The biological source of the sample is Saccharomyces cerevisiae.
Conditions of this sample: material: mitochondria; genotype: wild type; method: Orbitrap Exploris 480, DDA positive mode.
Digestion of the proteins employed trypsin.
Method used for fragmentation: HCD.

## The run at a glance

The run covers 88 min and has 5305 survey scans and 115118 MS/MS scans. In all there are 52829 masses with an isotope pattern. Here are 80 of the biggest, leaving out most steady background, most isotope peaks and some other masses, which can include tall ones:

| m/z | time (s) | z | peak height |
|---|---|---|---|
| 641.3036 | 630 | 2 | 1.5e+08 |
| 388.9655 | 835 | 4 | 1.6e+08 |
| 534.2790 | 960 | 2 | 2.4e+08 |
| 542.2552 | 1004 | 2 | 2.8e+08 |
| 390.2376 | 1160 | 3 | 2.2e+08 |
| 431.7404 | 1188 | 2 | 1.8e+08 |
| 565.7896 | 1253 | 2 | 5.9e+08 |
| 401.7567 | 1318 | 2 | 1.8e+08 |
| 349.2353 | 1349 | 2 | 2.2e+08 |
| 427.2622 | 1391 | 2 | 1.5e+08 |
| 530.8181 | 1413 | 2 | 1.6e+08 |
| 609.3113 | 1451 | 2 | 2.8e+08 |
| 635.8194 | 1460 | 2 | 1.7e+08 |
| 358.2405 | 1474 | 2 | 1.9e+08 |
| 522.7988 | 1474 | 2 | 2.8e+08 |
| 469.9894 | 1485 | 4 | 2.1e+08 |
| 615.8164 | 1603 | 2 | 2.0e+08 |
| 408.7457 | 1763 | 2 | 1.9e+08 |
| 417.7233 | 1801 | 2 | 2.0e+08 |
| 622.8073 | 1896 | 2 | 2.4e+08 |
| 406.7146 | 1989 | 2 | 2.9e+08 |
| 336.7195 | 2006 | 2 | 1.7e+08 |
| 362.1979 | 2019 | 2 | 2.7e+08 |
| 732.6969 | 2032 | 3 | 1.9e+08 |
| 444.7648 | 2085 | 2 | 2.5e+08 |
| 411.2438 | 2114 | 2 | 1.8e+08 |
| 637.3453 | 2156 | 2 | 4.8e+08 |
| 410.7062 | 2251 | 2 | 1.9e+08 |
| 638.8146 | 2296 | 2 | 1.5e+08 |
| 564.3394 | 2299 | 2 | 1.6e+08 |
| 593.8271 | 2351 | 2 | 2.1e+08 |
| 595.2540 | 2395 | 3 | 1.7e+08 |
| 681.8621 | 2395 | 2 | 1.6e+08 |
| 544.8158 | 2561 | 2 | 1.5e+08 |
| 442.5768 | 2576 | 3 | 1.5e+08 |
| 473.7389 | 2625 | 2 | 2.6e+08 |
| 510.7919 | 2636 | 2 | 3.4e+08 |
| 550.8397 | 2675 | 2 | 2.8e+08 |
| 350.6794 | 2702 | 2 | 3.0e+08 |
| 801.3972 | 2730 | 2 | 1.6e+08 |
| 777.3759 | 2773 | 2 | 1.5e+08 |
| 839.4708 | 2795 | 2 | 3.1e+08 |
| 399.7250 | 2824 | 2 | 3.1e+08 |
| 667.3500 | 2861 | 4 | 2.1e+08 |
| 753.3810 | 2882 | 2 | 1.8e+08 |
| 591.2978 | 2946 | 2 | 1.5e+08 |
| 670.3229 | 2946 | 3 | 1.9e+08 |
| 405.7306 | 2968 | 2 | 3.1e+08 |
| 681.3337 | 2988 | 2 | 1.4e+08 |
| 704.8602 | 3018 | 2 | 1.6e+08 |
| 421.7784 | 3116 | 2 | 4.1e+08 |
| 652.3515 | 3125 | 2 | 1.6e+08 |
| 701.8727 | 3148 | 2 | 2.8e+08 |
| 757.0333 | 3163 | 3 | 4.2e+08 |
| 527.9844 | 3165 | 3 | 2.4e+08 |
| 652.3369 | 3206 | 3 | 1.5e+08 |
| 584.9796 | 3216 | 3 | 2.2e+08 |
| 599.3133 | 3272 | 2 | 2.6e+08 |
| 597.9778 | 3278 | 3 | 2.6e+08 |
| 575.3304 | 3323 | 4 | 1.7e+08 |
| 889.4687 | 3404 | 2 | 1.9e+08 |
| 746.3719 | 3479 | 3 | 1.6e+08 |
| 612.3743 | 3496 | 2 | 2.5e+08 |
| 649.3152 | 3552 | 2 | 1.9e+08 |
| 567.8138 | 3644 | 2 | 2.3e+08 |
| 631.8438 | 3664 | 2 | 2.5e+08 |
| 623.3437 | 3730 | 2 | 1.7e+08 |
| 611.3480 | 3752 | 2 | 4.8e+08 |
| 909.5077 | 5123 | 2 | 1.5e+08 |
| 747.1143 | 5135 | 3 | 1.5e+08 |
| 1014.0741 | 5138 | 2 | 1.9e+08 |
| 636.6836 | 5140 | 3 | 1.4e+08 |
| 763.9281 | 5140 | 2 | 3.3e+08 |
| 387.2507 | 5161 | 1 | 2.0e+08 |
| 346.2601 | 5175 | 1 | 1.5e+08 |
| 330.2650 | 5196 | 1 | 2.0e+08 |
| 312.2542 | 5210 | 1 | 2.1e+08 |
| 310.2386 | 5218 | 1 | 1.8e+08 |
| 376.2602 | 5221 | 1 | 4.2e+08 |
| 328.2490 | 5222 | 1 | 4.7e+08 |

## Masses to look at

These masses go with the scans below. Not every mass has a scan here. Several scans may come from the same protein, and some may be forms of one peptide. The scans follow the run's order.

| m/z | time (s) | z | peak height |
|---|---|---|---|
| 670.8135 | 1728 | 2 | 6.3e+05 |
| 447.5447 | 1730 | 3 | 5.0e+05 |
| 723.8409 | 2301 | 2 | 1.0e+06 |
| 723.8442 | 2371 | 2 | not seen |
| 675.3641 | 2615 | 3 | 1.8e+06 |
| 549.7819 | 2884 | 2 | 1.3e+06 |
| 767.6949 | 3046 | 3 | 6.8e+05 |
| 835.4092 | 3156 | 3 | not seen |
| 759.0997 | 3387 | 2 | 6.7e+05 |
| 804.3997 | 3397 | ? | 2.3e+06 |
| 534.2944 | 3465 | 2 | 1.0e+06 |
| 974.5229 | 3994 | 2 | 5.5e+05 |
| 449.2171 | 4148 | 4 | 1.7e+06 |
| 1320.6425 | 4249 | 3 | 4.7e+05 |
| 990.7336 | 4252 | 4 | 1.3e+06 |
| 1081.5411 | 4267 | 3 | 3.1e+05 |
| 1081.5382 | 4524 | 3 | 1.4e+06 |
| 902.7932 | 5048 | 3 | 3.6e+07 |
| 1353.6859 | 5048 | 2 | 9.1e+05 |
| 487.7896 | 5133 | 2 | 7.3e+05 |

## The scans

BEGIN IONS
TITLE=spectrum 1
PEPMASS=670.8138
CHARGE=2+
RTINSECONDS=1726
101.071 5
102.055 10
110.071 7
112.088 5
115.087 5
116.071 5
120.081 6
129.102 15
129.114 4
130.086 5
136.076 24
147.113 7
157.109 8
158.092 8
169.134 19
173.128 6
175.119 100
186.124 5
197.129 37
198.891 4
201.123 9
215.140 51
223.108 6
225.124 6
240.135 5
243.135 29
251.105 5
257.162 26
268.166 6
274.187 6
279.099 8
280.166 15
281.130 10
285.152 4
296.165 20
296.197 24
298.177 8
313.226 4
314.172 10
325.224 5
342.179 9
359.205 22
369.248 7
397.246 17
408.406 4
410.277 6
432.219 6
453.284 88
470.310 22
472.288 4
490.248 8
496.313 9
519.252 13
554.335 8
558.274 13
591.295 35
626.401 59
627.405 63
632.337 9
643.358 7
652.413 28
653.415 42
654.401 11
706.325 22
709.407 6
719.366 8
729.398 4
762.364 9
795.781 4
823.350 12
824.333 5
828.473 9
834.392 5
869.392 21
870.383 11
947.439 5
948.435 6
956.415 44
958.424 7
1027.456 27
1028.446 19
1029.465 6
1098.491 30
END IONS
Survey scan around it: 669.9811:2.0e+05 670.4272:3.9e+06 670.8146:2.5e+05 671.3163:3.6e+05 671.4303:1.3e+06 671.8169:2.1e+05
Identified fragments: 175.119 (y1), 359.205 (y3), 490.248 (y4), 591.295 (y5), 706.325 (y6), 869.392 (y7), 956.415 (y8), 1027.456 (y9), 1098.491 (y10), 243.135 (b2), 314.172 (b3), 157.109 (y1-H2O), 158.092 (y1-NH3), 342.179 (y3-NH3), 225.124 (b2-H2O), 296.165 (b3-H2O), 102.055 (a1), 215.140 (a2), 112.088 (imm(R-NH3)), 129.114 (imm(R)), 136.076 (imm(Y))
Candidates, best first:
* ELAASYDTMPSR - 99%

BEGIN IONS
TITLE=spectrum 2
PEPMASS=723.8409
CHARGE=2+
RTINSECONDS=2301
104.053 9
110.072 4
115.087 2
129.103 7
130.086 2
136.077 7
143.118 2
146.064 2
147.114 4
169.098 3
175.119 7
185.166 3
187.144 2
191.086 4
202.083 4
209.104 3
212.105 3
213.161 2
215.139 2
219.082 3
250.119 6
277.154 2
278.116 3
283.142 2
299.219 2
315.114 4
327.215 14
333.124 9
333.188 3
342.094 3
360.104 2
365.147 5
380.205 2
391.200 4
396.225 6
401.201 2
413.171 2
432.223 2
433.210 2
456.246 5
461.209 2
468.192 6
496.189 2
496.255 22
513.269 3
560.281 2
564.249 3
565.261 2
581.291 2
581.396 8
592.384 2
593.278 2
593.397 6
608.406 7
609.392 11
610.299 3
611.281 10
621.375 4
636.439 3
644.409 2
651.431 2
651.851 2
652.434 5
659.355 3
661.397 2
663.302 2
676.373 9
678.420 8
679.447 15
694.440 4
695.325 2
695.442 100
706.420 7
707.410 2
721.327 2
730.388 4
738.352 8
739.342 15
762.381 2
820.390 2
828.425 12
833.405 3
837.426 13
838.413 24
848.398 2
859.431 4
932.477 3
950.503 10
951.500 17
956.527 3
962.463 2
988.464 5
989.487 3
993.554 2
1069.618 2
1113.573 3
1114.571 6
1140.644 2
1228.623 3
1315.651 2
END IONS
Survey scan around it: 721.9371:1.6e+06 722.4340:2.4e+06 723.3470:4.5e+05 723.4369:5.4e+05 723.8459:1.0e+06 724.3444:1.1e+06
Identified fragments: 175.119 (y1), 333.188 (y3), 496.255 (y4), 611.281 (y5), 739.342 (y6), 838.413 (y7), 951.500 (y8), 1114.571 (y9), 1228.623 (y10), 1315.651 (y11), 219.082 (b2), 333.124 (b3), 496.189 (b4), 593.278 (y5-H2O), 721.327 (y6-H2O), 820.390 (y7-H2O), 315.114 (b3-H2O), 191.086 (a2), 468.192 (a4), 365.147 (internal SNY), 391.200 (internal NYL), 456.246 (internal LVQN(deam)), 104.053 (imm(M)), 136.077 (imm(Y))
Candidates, best first:
* MSNYLVQN(deam)YGTR - 85%
* MSNYLVQ(deam)NYGTR - 10%
Same sequence; the site is what is uncertain.

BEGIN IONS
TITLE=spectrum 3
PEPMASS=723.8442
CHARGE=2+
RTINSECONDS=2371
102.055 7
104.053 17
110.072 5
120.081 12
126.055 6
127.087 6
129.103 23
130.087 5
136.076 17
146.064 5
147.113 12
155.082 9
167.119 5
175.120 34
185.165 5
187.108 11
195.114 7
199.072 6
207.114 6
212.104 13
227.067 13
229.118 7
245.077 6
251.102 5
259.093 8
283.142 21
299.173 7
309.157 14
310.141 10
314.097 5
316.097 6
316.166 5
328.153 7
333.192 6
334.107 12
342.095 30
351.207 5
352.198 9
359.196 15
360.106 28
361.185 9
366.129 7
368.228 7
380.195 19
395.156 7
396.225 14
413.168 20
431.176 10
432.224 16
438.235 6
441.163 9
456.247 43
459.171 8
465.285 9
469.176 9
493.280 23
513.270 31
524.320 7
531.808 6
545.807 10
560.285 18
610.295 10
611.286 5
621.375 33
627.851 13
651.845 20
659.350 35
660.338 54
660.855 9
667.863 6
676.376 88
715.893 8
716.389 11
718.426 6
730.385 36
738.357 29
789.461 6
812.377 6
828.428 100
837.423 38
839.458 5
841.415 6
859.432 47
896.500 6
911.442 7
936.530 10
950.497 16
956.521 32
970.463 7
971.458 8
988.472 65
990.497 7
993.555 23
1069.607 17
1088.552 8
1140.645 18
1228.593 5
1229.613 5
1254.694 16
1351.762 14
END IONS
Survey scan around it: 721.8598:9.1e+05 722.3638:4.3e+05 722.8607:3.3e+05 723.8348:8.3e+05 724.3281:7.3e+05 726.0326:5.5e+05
Identified fragments: 175.120 (y1), 333.192 (y3), 610.295 (y5), 738.357 (y6), 837.423 (y7), 950.497 (y8), 1228.593 (y10), 334.107 (b3), 316.166 (y3-NH3), 316.097 (b3-H2O), 104.053 (imm(M)), 136.076 (imm(Y))
Candidates, best first:
* MSN(deam)YLVQNYGTR - 90%

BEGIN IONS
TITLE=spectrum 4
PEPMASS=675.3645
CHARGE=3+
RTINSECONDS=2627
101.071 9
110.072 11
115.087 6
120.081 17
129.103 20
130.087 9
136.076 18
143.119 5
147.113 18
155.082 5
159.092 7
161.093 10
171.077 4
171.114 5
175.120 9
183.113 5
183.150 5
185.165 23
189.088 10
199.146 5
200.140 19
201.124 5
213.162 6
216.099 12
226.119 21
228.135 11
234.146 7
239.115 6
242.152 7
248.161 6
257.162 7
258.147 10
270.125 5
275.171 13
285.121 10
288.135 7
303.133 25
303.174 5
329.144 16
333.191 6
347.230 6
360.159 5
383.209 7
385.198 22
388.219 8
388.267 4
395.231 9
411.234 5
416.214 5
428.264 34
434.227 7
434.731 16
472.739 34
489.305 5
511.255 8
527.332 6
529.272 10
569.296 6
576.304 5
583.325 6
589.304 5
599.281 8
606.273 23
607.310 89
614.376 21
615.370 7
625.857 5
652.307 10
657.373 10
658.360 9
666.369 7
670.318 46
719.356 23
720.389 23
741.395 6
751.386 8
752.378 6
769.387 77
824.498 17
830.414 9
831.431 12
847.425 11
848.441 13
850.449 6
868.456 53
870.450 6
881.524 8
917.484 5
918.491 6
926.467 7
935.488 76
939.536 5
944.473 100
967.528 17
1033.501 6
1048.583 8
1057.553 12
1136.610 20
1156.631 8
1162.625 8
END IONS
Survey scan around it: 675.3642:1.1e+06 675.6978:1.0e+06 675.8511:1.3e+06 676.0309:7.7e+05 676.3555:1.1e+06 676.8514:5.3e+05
Identified fragments: 147.113 (y1), 434.227 (y4), 606.273 (y6), 719.356 (y7), 847.425 (y8), 944.473 (y9), 472.739 (y9²⁺), 1057.553 (y10), 1156.631 (y11), 239.115 (b2), 599.281 (b6), 670.318 (b7), 769.387 (b8), 385.198 (b8²⁺), 868.456 (b9), 434.731 (b9²⁺), 967.528 (b10), 129.103 (y1-H2O), 130.087 (y1-NH3), 200.140 (y2-H2O), 201.124 (y2-NH3), 416.214 (y4-H2O), 926.467 (y9-H2O), 652.307 (b7-H2O), 850.449 (b9-H2O), 741.395 (a8), 939.536 (a10), 242.152 (internal AAV), 511.255 (internal PQIGD), 101.071 (imm(Q)), 110.072 (imm(H))
Candidates, best first:
* THTSTAAVVVLPQIGDESAK - 99%

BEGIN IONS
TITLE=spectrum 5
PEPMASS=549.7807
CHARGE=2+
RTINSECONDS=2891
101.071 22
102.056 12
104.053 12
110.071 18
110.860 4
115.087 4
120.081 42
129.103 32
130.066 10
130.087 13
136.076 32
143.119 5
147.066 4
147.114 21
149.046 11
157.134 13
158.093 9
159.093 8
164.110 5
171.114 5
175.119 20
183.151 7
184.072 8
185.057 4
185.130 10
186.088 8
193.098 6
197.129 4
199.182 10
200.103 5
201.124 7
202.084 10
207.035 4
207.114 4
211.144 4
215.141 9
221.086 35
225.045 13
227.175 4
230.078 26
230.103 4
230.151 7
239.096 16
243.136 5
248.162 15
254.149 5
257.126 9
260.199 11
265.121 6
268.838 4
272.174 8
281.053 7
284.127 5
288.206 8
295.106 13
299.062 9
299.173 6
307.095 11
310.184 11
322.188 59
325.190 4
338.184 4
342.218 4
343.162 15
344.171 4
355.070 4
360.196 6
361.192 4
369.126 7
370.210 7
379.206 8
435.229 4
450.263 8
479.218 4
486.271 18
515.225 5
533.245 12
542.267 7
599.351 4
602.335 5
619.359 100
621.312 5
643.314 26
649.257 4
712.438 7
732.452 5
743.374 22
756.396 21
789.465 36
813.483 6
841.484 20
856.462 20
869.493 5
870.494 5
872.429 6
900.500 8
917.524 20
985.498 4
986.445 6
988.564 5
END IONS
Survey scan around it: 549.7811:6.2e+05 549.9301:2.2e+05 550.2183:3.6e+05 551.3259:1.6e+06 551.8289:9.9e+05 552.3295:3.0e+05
Identified fragments: 147.114 (y1), 248.162 (y2), 379.206 (y3), 542.267 (y4), 643.314 (y5), 756.396 (y6), 869.493 (y7), 230.078 (b2), 343.162 (b3), 129.103 (y1-H2O), 130.087 (y1-NH3), 230.151 (y2-H2O), 361.192 (y3-H2O), 202.084 (a2), 104.053 (imm(M)), 136.076 (imm(Y)), 870.494 (y7 iso1)
Candidates, best first:
* NDLITYMTK - 99%

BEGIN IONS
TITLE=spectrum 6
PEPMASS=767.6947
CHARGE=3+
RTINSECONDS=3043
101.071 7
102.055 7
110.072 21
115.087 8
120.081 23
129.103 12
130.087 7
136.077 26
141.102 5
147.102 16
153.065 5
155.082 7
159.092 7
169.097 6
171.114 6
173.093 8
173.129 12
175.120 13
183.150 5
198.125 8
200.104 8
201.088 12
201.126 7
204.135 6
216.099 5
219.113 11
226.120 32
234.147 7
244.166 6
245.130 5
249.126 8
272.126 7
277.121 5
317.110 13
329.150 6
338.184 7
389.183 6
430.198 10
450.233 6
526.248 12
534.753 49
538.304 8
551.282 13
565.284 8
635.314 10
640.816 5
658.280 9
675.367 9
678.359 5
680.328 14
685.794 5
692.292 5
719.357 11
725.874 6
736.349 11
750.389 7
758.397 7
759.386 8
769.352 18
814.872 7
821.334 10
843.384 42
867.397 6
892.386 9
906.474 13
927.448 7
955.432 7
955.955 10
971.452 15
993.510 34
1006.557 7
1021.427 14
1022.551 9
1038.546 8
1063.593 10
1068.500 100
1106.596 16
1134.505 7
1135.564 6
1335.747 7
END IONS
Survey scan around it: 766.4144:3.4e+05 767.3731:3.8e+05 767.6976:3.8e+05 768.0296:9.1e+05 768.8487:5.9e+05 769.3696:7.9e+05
Identified fragments: 175.120 (y1), 450.233 (y4), 551.282 (y5), 680.328 (y6), 843.384 (y7), 971.452 (y8), 1068.500 (y9), 534.753 (y9²⁺), 201.088 (b2), 272.126 (b3), 658.280 (b6), 821.334 (b7), 892.386 (b8), 1021.427 (b9), 1134.505 (b10), 245.130 (y2-NH3), 526.248 (y9-NH3²⁺), 173.093 (a2), 329.150 (internal AEQ), 389.183 (internal PQY), 101.071 (imm(Q)), 102.055 (imm(E)), 136.077 (imm(Y))
Candidates, best first:
* AEAEQEYAELVPQYETTSSR - 99%

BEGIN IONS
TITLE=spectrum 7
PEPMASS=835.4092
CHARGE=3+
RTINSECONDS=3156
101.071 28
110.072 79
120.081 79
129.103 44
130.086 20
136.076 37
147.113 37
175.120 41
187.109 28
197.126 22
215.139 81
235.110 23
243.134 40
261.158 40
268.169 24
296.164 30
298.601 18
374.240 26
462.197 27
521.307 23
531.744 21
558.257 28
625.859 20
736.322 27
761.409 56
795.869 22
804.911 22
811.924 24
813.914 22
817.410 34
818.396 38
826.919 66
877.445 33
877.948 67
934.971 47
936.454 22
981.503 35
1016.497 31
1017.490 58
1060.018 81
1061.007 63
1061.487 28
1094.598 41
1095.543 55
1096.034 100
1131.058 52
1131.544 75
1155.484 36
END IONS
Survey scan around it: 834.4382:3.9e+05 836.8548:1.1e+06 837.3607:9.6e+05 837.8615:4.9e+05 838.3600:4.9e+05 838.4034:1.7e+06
Identified fragments: 175.120 (y1), 761.409 (y12²⁺), 826.919 (y13²⁺), 877.445 (y14²⁺), 934.971 (y15²⁺), 1016.497 (y16²⁺), 1060.018 (y17²⁺), 1095.543 (y18²⁺), 1131.058 (y19²⁺), 243.134 (b2), 818.396 (y13-NH3²⁺), 296.164 (b3-H2O), 1061.487 (b10-H2O), 215.139 (a2), 101.071 (imm(Q)), 110.072 (imm(H)), 136.076 (imm(Y)), 877.948 (y14²⁺ iso1)
Candidates, best first:
* ELAASYDTMPSREEALLQWHR with an M+1 precursor - 90%

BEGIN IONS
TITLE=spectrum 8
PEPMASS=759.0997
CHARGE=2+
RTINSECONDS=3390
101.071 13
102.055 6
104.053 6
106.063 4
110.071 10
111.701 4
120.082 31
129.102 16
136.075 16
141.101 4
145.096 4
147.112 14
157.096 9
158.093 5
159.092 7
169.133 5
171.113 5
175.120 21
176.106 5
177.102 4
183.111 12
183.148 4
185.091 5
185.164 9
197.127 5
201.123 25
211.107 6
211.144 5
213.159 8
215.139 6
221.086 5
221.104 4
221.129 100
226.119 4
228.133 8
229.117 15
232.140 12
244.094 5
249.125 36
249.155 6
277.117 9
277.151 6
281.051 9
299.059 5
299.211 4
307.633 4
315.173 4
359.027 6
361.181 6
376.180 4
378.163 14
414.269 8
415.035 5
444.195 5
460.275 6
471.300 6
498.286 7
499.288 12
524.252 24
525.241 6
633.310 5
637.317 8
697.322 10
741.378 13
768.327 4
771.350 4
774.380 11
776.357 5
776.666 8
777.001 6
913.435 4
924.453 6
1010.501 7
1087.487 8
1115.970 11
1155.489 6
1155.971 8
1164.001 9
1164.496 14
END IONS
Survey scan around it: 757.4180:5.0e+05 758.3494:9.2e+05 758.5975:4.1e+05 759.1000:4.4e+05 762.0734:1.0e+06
Identified fragments: none
Candidates, best first: no reliable match

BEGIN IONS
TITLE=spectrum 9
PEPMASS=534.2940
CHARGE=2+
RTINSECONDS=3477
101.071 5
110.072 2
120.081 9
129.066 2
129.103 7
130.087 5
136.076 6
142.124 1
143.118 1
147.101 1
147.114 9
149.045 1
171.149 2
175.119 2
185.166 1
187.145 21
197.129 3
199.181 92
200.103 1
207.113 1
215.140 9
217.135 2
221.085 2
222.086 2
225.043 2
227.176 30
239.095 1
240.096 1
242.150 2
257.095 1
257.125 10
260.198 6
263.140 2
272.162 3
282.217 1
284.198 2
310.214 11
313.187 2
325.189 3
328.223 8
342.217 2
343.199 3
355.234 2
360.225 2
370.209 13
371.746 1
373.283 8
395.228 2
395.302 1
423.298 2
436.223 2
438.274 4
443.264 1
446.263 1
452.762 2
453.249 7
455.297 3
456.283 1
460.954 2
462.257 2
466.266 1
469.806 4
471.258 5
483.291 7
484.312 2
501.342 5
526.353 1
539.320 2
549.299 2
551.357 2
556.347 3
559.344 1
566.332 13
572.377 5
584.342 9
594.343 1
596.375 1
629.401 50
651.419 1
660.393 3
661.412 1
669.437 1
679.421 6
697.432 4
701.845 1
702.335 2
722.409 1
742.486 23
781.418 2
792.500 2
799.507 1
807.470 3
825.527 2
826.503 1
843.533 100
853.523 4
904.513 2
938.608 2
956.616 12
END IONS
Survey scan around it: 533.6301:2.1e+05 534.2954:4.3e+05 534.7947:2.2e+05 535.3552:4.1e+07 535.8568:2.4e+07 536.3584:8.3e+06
Identified fragments: 147.114 (y1), 260.198 (y2), 446.263 (y4), 559.344 (y5), 660.393 (y6), 807.470 (y7), 904.513 (y8), 452.762 (y8²⁺), 129.103 (y1-H2O), 130.087 (y1-NH3), 395.228 (y7-H2O²⁺), 120.081 (imm(F)), 136.076 (imm(Y))
Candidates, best first:
* YPFTIGELK - 90%

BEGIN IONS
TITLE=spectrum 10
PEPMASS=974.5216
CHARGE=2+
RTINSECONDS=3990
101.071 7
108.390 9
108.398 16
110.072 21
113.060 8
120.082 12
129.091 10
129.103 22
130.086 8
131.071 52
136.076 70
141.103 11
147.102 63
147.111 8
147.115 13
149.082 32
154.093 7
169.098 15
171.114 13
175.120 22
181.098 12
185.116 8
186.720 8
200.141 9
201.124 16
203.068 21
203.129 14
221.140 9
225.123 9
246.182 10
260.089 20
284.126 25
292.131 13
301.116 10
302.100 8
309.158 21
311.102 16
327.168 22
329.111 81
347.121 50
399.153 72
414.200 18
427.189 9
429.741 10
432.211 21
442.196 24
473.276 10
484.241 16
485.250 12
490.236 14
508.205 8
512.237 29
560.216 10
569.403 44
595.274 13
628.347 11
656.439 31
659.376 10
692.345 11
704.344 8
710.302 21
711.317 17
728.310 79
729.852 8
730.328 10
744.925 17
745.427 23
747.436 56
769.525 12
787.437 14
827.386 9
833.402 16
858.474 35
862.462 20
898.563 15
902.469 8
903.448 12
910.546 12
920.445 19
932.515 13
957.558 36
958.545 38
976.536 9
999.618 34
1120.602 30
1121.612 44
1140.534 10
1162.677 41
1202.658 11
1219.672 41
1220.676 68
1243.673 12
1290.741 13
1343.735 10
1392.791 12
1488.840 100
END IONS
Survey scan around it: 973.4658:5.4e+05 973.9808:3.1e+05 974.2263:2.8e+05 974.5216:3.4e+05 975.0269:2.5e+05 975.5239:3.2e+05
Identified fragments: 147.111 (y1), 246.182 (y2), 569.403 (y5), 656.439 (y6), 769.525 (y7), 898.563 (y8), 999.618 (y9), 1162.677 (y10), 1290.741 (y11), 1488.840 (y13), 744.925 (y13²⁺), 203.068 (b2), 260.089 (b3), 347.121 (b4), 129.103 (y1-H2O), 130.086 (y1-NH3), 329.111 (b4-H2O), 442.196 (b5-H2O), 309.158 (internal PTQ-H2O), 327.168 (internal PTQ), 490.236 (internal PTQY), 101.071 (imm(Q)), 136.076 (imm(Y)), 745.427 (y13²⁺ iso1)
Candidates, best first:
* SN(deam)GSIPTQYTELSPLLVK - 98%

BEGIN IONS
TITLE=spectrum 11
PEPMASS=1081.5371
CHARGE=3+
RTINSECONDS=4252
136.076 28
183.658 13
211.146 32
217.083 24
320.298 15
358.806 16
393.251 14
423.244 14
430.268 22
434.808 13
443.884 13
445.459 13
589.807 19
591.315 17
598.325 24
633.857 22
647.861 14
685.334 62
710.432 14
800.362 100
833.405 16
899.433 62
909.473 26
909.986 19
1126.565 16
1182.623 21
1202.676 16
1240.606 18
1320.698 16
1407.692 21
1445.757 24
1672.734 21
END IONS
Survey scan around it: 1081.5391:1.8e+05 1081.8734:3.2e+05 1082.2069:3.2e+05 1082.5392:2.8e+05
Identified fragments: 423.244 (y3), 685.334 (y5), 800.362 (y6), 899.433 (y7), 1126.565 (y9), 1240.606 (y10), 211.146 (b2), 598.325 (b11²⁺), 647.861 (b12²⁺), 1407.692 (y24-H2O²⁺), 393.251 (b4-H2O), 589.807 (b11-NH3²⁺), 217.083 (internal SE), 136.076 (imm(Y))
Candidates, best first:
* LPLSLADKENNVIYSSEENNLVN(deam)FDTFR - 90%

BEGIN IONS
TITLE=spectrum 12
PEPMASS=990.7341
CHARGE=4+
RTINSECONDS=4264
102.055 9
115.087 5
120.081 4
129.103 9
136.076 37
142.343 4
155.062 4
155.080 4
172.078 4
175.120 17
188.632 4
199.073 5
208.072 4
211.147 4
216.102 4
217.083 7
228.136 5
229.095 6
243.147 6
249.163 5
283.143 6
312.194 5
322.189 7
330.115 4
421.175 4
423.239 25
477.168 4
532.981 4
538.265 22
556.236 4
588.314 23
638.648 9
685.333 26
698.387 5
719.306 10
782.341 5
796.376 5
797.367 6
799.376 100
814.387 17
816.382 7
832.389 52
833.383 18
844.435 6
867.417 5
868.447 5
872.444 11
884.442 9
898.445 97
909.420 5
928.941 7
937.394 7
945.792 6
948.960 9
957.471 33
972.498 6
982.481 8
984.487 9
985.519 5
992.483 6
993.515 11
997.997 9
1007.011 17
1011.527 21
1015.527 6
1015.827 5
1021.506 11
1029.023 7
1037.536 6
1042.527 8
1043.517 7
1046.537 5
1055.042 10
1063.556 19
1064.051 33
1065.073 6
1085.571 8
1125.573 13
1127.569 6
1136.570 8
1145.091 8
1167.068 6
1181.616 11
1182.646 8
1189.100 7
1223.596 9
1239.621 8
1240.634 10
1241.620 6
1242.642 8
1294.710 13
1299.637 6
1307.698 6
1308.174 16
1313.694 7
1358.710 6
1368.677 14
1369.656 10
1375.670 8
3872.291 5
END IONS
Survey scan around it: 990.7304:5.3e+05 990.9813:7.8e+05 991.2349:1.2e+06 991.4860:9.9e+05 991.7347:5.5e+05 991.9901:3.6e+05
Identified fragments: 175.120 (y1), 322.189 (y2), 423.239 (y3), 538.265 (y4), 685.333 (y5), 799.376 (y6), 898.445 (y7), 1011.527 (y8), 1125.573 (y9), 1239.621 (y10), 1043.517 (y27³⁺), 217.083 (b2), 477.168 (b4), 719.306 (b6), 832.389 (b7), 1042.527 (b9), 1242.642 (b11), 1313.694 (b12), 957.471 (b17²⁺), 638.648 (b17³⁺), 1007.011 (b18²⁺), 1063.556 (b19²⁺), 1145.091 (b20²⁺), 945.792 (b25³⁺), 1021.506 (b27³⁺), 993.515 (y8-H2O), 199.073 (b2-H2O), 330.115 (b3-H2O), 814.387 (b7-H2O), 948.960 (b17-NH3²⁺), 997.997 (b18-H2O²⁺), 1055.042 (b19-NH3²⁺), 1136.570 (b20-NH3²⁺), 1223.596 (b22-NH3²⁺), 102.055 (a1), 228.136 (internal NL), 229.095 (internal NN), 243.147 (internal NK), 120.081 (imm(F)), 136.076 (imm(Y)), 1064.051 (b19²⁺ iso1), 1240.634 (y10 iso1)
Candidates, best first:
* ESMENKLPLSLADKENNVIYSSEENNLVNFDTFR - 99%

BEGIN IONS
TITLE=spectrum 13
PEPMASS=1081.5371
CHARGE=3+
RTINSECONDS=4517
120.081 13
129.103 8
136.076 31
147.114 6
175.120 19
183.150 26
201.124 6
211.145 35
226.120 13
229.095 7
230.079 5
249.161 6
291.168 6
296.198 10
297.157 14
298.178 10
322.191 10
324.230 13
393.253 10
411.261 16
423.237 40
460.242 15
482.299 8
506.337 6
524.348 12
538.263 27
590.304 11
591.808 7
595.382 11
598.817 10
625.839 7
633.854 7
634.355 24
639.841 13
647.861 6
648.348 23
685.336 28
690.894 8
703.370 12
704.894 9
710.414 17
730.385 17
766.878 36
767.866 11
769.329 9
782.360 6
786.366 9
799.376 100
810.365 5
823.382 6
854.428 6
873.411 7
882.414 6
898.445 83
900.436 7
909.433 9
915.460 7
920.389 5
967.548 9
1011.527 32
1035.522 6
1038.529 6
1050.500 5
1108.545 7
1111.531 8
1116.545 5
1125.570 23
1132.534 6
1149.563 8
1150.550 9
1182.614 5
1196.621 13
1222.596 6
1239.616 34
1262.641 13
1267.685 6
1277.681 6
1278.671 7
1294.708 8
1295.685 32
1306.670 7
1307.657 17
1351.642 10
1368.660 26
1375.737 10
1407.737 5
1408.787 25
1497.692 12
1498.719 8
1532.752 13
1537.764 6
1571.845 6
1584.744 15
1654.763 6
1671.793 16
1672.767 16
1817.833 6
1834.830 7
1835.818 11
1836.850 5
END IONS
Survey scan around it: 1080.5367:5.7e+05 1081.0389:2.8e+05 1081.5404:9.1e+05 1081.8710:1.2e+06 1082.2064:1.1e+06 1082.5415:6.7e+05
The same precursor as scan 11, but 4 min later. A modification may sit on another residue here, which would move the fragments between the two sites. Recurring here: that scan's b2, y3 and y5.
Identified fragments: 175.120 (y1), 322.191 (y2), 423.237 (y3), 538.263 (y4), 685.336 (y5), 799.376 (y6), 898.445 (y7), 1011.527 (y8), 1125.570 (y9), 1239.616 (y10), 1368.660 (y11), 1497.692 (y12), 1584.744 (y13), 1671.793 (y14), 1834.830 (y15), 211.145 (b2), 324.230 (b3), 411.261 (b4), 524.348 (b5), 595.382 (b6), 710.414 (b7), 967.548 (b9), 1196.621 (b11), 598.817 (b11²⁺), 1295.685 (b12), 648.348 (b12²⁺), 1408.787 (b13), 704.894 (b13²⁺), 1571.845 (b14), 1116.545 (b20²⁺), 782.360 (y6-NH3), 1108.545 (y9-NH3), 1351.642 (y11-NH3), 1654.763 (y14-NH3), 1817.833 (y15-NH3), 393.253 (b4-H2O), 506.337 (b5-H2O), 590.304 (b11-NH3²⁺), 1277.681 (b12-H2O), 1278.671 (b12-NH3), 639.841 (b12-NH3²⁺), 1050.500 (b19-H2O²⁺), 183.150 (a2), 201.124 (internal LS), 229.095 (internal NN), 230.079 (internal NN(deam)), 298.178 (internal PLS), 482.299 (internal PLSLA), 120.081 (imm(F)), 136.076 (imm(Y)), 1835.818 (y15 iso1)
Candidates, best first:
* LPLSLADKENN(deam)VIYSSEENNLVNFDTFR - 55%
* LPLSLADKEN(deam)NVIYSSEENNLVNFDTFR - 45%
Same sequence; the site is what is uncertain.

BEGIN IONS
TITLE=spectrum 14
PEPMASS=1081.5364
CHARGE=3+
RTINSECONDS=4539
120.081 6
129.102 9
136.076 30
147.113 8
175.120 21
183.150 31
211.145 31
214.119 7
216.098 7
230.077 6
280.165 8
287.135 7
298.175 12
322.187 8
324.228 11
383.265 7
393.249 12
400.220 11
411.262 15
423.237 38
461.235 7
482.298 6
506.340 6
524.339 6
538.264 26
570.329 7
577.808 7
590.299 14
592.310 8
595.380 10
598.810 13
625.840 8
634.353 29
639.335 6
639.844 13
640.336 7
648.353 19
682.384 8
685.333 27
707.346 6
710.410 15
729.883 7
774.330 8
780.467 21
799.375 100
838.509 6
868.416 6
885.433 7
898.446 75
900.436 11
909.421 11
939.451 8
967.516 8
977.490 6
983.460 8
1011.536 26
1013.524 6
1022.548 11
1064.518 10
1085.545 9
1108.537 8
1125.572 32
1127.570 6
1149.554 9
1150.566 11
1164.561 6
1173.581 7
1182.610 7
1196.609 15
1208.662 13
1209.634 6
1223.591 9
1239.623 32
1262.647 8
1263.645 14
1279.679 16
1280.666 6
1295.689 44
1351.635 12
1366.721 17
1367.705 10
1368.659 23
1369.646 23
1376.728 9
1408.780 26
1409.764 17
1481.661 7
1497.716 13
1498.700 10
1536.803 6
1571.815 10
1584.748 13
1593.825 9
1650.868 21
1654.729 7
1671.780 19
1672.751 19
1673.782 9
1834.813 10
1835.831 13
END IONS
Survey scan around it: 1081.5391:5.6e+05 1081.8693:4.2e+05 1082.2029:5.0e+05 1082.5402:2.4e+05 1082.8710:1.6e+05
Same precursor as scan 11, but 5 min later. A modification may sit on another residue here, which would move the fragments between the two sites. Recurring here: scan 11's b2, y3 and y5.
Identified fragments: 175.120 (y1), 322.187 (y2), 423.237 (y3), 538.264 (y4), 685.333 (y5), 799.375 (y6), 898.446 (y7), 1011.536 (y8), 1125.572 (y9), 1239.623 (y10), 1368.659 (y11), 1497.716 (y12), 1584.748 (y13), 1671.780 (y14), 1834.813 (y15), 211.145 (b2), 324.228 (b3), 411.262 (b4), 524.339 (b5), 595.380 (b6), 710.410 (b7), 838.509 (b8), 1196.609 (b11), 598.810 (b11²⁺), 1295.689 (b12), 648.353 (b12²⁺), 1408.780 (b13), 1571.815 (b14), 1108.537 (y9-NH3), 1351.635 (y11-NH3), 1654.729 (y14-NH3), 393.249 (b4-H2O), 506.340 (b5-H2O), 590.299 (b11-NH3²⁺), 639.335 (b12-H2O²⁺), 639.844 (b12-NH3²⁺), 1164.561 (b21-NH3²⁺), 183.150 (a2), 383.265 (a4), 214.119 (internal VN), 230.077 (internal NN(deam)), 280.165 (internal PLS-H2O), 298.175 (internal PLS), 482.298 (internal PLSLA), 120.081 (imm(F)), 136.076 (imm(Y)), 1835.831 (y15 iso1)
Candidates, best first:
* LPLSLADKENN(deam)VIYSSEENNLVNFDTFR - 60%
* LPLSLADKEN(deam)NVIYSSEENNLVNFDTFR - 35%
Same sequence; the site is what is uncertain.

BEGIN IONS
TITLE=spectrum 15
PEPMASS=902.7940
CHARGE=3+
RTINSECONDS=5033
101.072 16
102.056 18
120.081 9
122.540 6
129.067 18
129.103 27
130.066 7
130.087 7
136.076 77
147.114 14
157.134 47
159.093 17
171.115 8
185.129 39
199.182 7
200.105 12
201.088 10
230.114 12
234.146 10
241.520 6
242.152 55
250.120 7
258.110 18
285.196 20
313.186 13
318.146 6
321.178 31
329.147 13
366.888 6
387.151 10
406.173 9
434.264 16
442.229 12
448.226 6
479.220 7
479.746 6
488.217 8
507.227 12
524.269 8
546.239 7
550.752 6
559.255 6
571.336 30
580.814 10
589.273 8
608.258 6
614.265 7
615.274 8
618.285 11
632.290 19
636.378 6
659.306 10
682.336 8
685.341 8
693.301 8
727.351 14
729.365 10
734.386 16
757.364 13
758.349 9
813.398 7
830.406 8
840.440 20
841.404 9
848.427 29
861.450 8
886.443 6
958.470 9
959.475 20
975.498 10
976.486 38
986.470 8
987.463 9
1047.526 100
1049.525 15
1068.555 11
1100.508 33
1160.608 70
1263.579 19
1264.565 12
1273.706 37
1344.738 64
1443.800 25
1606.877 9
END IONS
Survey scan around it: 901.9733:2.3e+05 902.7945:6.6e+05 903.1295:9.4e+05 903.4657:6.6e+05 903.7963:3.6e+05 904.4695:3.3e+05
Identified fragments: 147.114 (y1), 234.146 (y2), 321.178 (y3), 434.264 (y4), 734.386 (y6), 848.427 (y7), 976.486 (y8), 1047.526 (y9), 524.269 (y9²⁺), 1160.608 (y10), 580.814 (y10²⁺), 1273.706 (y11), 1344.738 (y12), 1443.800 (y13), 1606.877 (y14), 975.498 (y17²⁺), 1068.555 (y18²⁺), 185.129 (b2), 242.152 (b3), 313.186 (b4), 442.229 (b5), 757.364 (b7), 986.470 (b9), 1100.508 (b10), 1263.579 (b11), 129.103 (y1-H2O), 130.087 (y1-NH3), 830.406 (y7-H2O), 958.470 (y8-H2O), 959.475 (y8-NH3), 479.746 (y8-H2O²⁺), 157.134 (a2), 285.196 (a4), 729.365 (a7), 129.067 (internal AG), 171.115 (internal VA), 200.105 (internal AQ), 201.088 (internal AE), 230.114 (internal TQ), 258.110 (internal GAE), 329.147 (internal AGAE), 387.151 (internal GAEE), 406.173 (internal QNY), 507.227 (internal TQNY), 101.072 (imm(Q)), 102.056 (imm(E)), 136.076 (imm(Y)), 159.093 (imm(W))
Candidates, best first:
* LAGAEEWTQNYVALLAQNYHLSSK - 99%

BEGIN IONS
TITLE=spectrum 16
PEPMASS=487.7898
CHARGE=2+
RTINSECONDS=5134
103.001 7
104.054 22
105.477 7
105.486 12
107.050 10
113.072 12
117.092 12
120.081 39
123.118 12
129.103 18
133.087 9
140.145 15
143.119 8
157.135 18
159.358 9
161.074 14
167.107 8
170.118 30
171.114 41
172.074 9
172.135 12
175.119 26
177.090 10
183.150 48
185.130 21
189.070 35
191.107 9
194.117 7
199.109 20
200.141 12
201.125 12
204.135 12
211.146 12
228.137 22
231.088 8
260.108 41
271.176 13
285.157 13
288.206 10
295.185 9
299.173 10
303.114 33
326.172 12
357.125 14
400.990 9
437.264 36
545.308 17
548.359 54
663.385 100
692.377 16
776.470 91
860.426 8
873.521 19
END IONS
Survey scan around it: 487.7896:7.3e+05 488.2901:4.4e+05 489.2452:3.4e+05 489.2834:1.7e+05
Identified fragments: 175.119 (y1), 288.206 (y2), 548.359 (y4), 663.385 (y5), 776.470 (y6), 873.521 (y7), 437.264 (y7²⁺), 199.109 (b2), 271.176 (y2-NH3), 171.114 (a2), 183.150 (internal PL-CO), 211.146 (internal PL), 326.172 (internal PLD), 120.081 (imm(F))
Candidates, best first:
* TPLDFLLR - 99%

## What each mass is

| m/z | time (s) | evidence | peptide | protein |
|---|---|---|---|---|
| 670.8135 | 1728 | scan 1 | ELAASYDTMPSR | YLR281C |
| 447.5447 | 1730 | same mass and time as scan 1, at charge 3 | ELAASYDTMPSR | YLR281C |
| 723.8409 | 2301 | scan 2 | MSNYLVQN(deam)YGTR (site uncertain) | GUT2 |
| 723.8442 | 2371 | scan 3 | MSN(deam)YLVQNYGTR | GUT2 |
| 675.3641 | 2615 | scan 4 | THTSTAAVVVLPQIGDESAK | MRF1 |
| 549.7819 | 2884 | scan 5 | NDLITYMTK | CYC7 |
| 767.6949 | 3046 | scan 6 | AEAEQEYAELVPQYETTSSR | MRF1 |
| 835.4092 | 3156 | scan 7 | ELAASYDTMPSREEALLQWHR with an M+1 precursor | YLR281C |
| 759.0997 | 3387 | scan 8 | unknown | - |
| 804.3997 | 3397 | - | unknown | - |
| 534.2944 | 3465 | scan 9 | YPFTIGELK | GUT2 |
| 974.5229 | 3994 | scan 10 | SN(deam)GSIPTQYTELSPLLVK | MRF1 |
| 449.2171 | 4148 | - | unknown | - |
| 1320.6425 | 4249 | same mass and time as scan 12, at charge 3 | ESMENKLPLSLADKENNVIYSSEENNLVNFDTFR | GUT2 |
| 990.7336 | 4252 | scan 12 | ESMENKLPLSLADKENNVIYSSEENNLVNFDTFR | GUT2 |
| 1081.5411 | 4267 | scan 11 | LPLSLADKENNVIYSSEENNLVN(deam)FDTFR | GUT2 |
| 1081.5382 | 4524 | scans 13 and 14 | LPLSLADKENN(deam)VIYSSEENNLVNFDTFR (site uncertain) | GUT2 |
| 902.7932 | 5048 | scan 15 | LAGAEEWTQNYVALLAQNYHLSSK | GUT2 |
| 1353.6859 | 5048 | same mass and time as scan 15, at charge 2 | LAGAEEWTQNYVALLAQNYHLSSK | GUT2 |
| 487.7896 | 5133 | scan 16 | TPLDFLLR | GUT2 |

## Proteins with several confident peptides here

- Scans 1 and 7: 2 peptides of Uncharacterized peptide chain release factor-like protein YLR281C, mitochondrial (YLR281C, Q05863). These scans cover residues 93-113 of its 155 residues.
- Scans 2, 3, 9, 11, 12, 13, 14, 15 and 16: 6 peptides of Glycerol-3-phosphate dehydrogenase, mitochondrial (GUT2, P32191). These scans cover residues 495-530, 540-582 and 592-599 of its 649 residues.
- Scans 4, 6 and 10: 3 peptides of Peptide chain release factor 1, mitochondrial (MRF1, P30775). These scans cover residues 38-55, 120-139 and 241-260 of its 413 residues.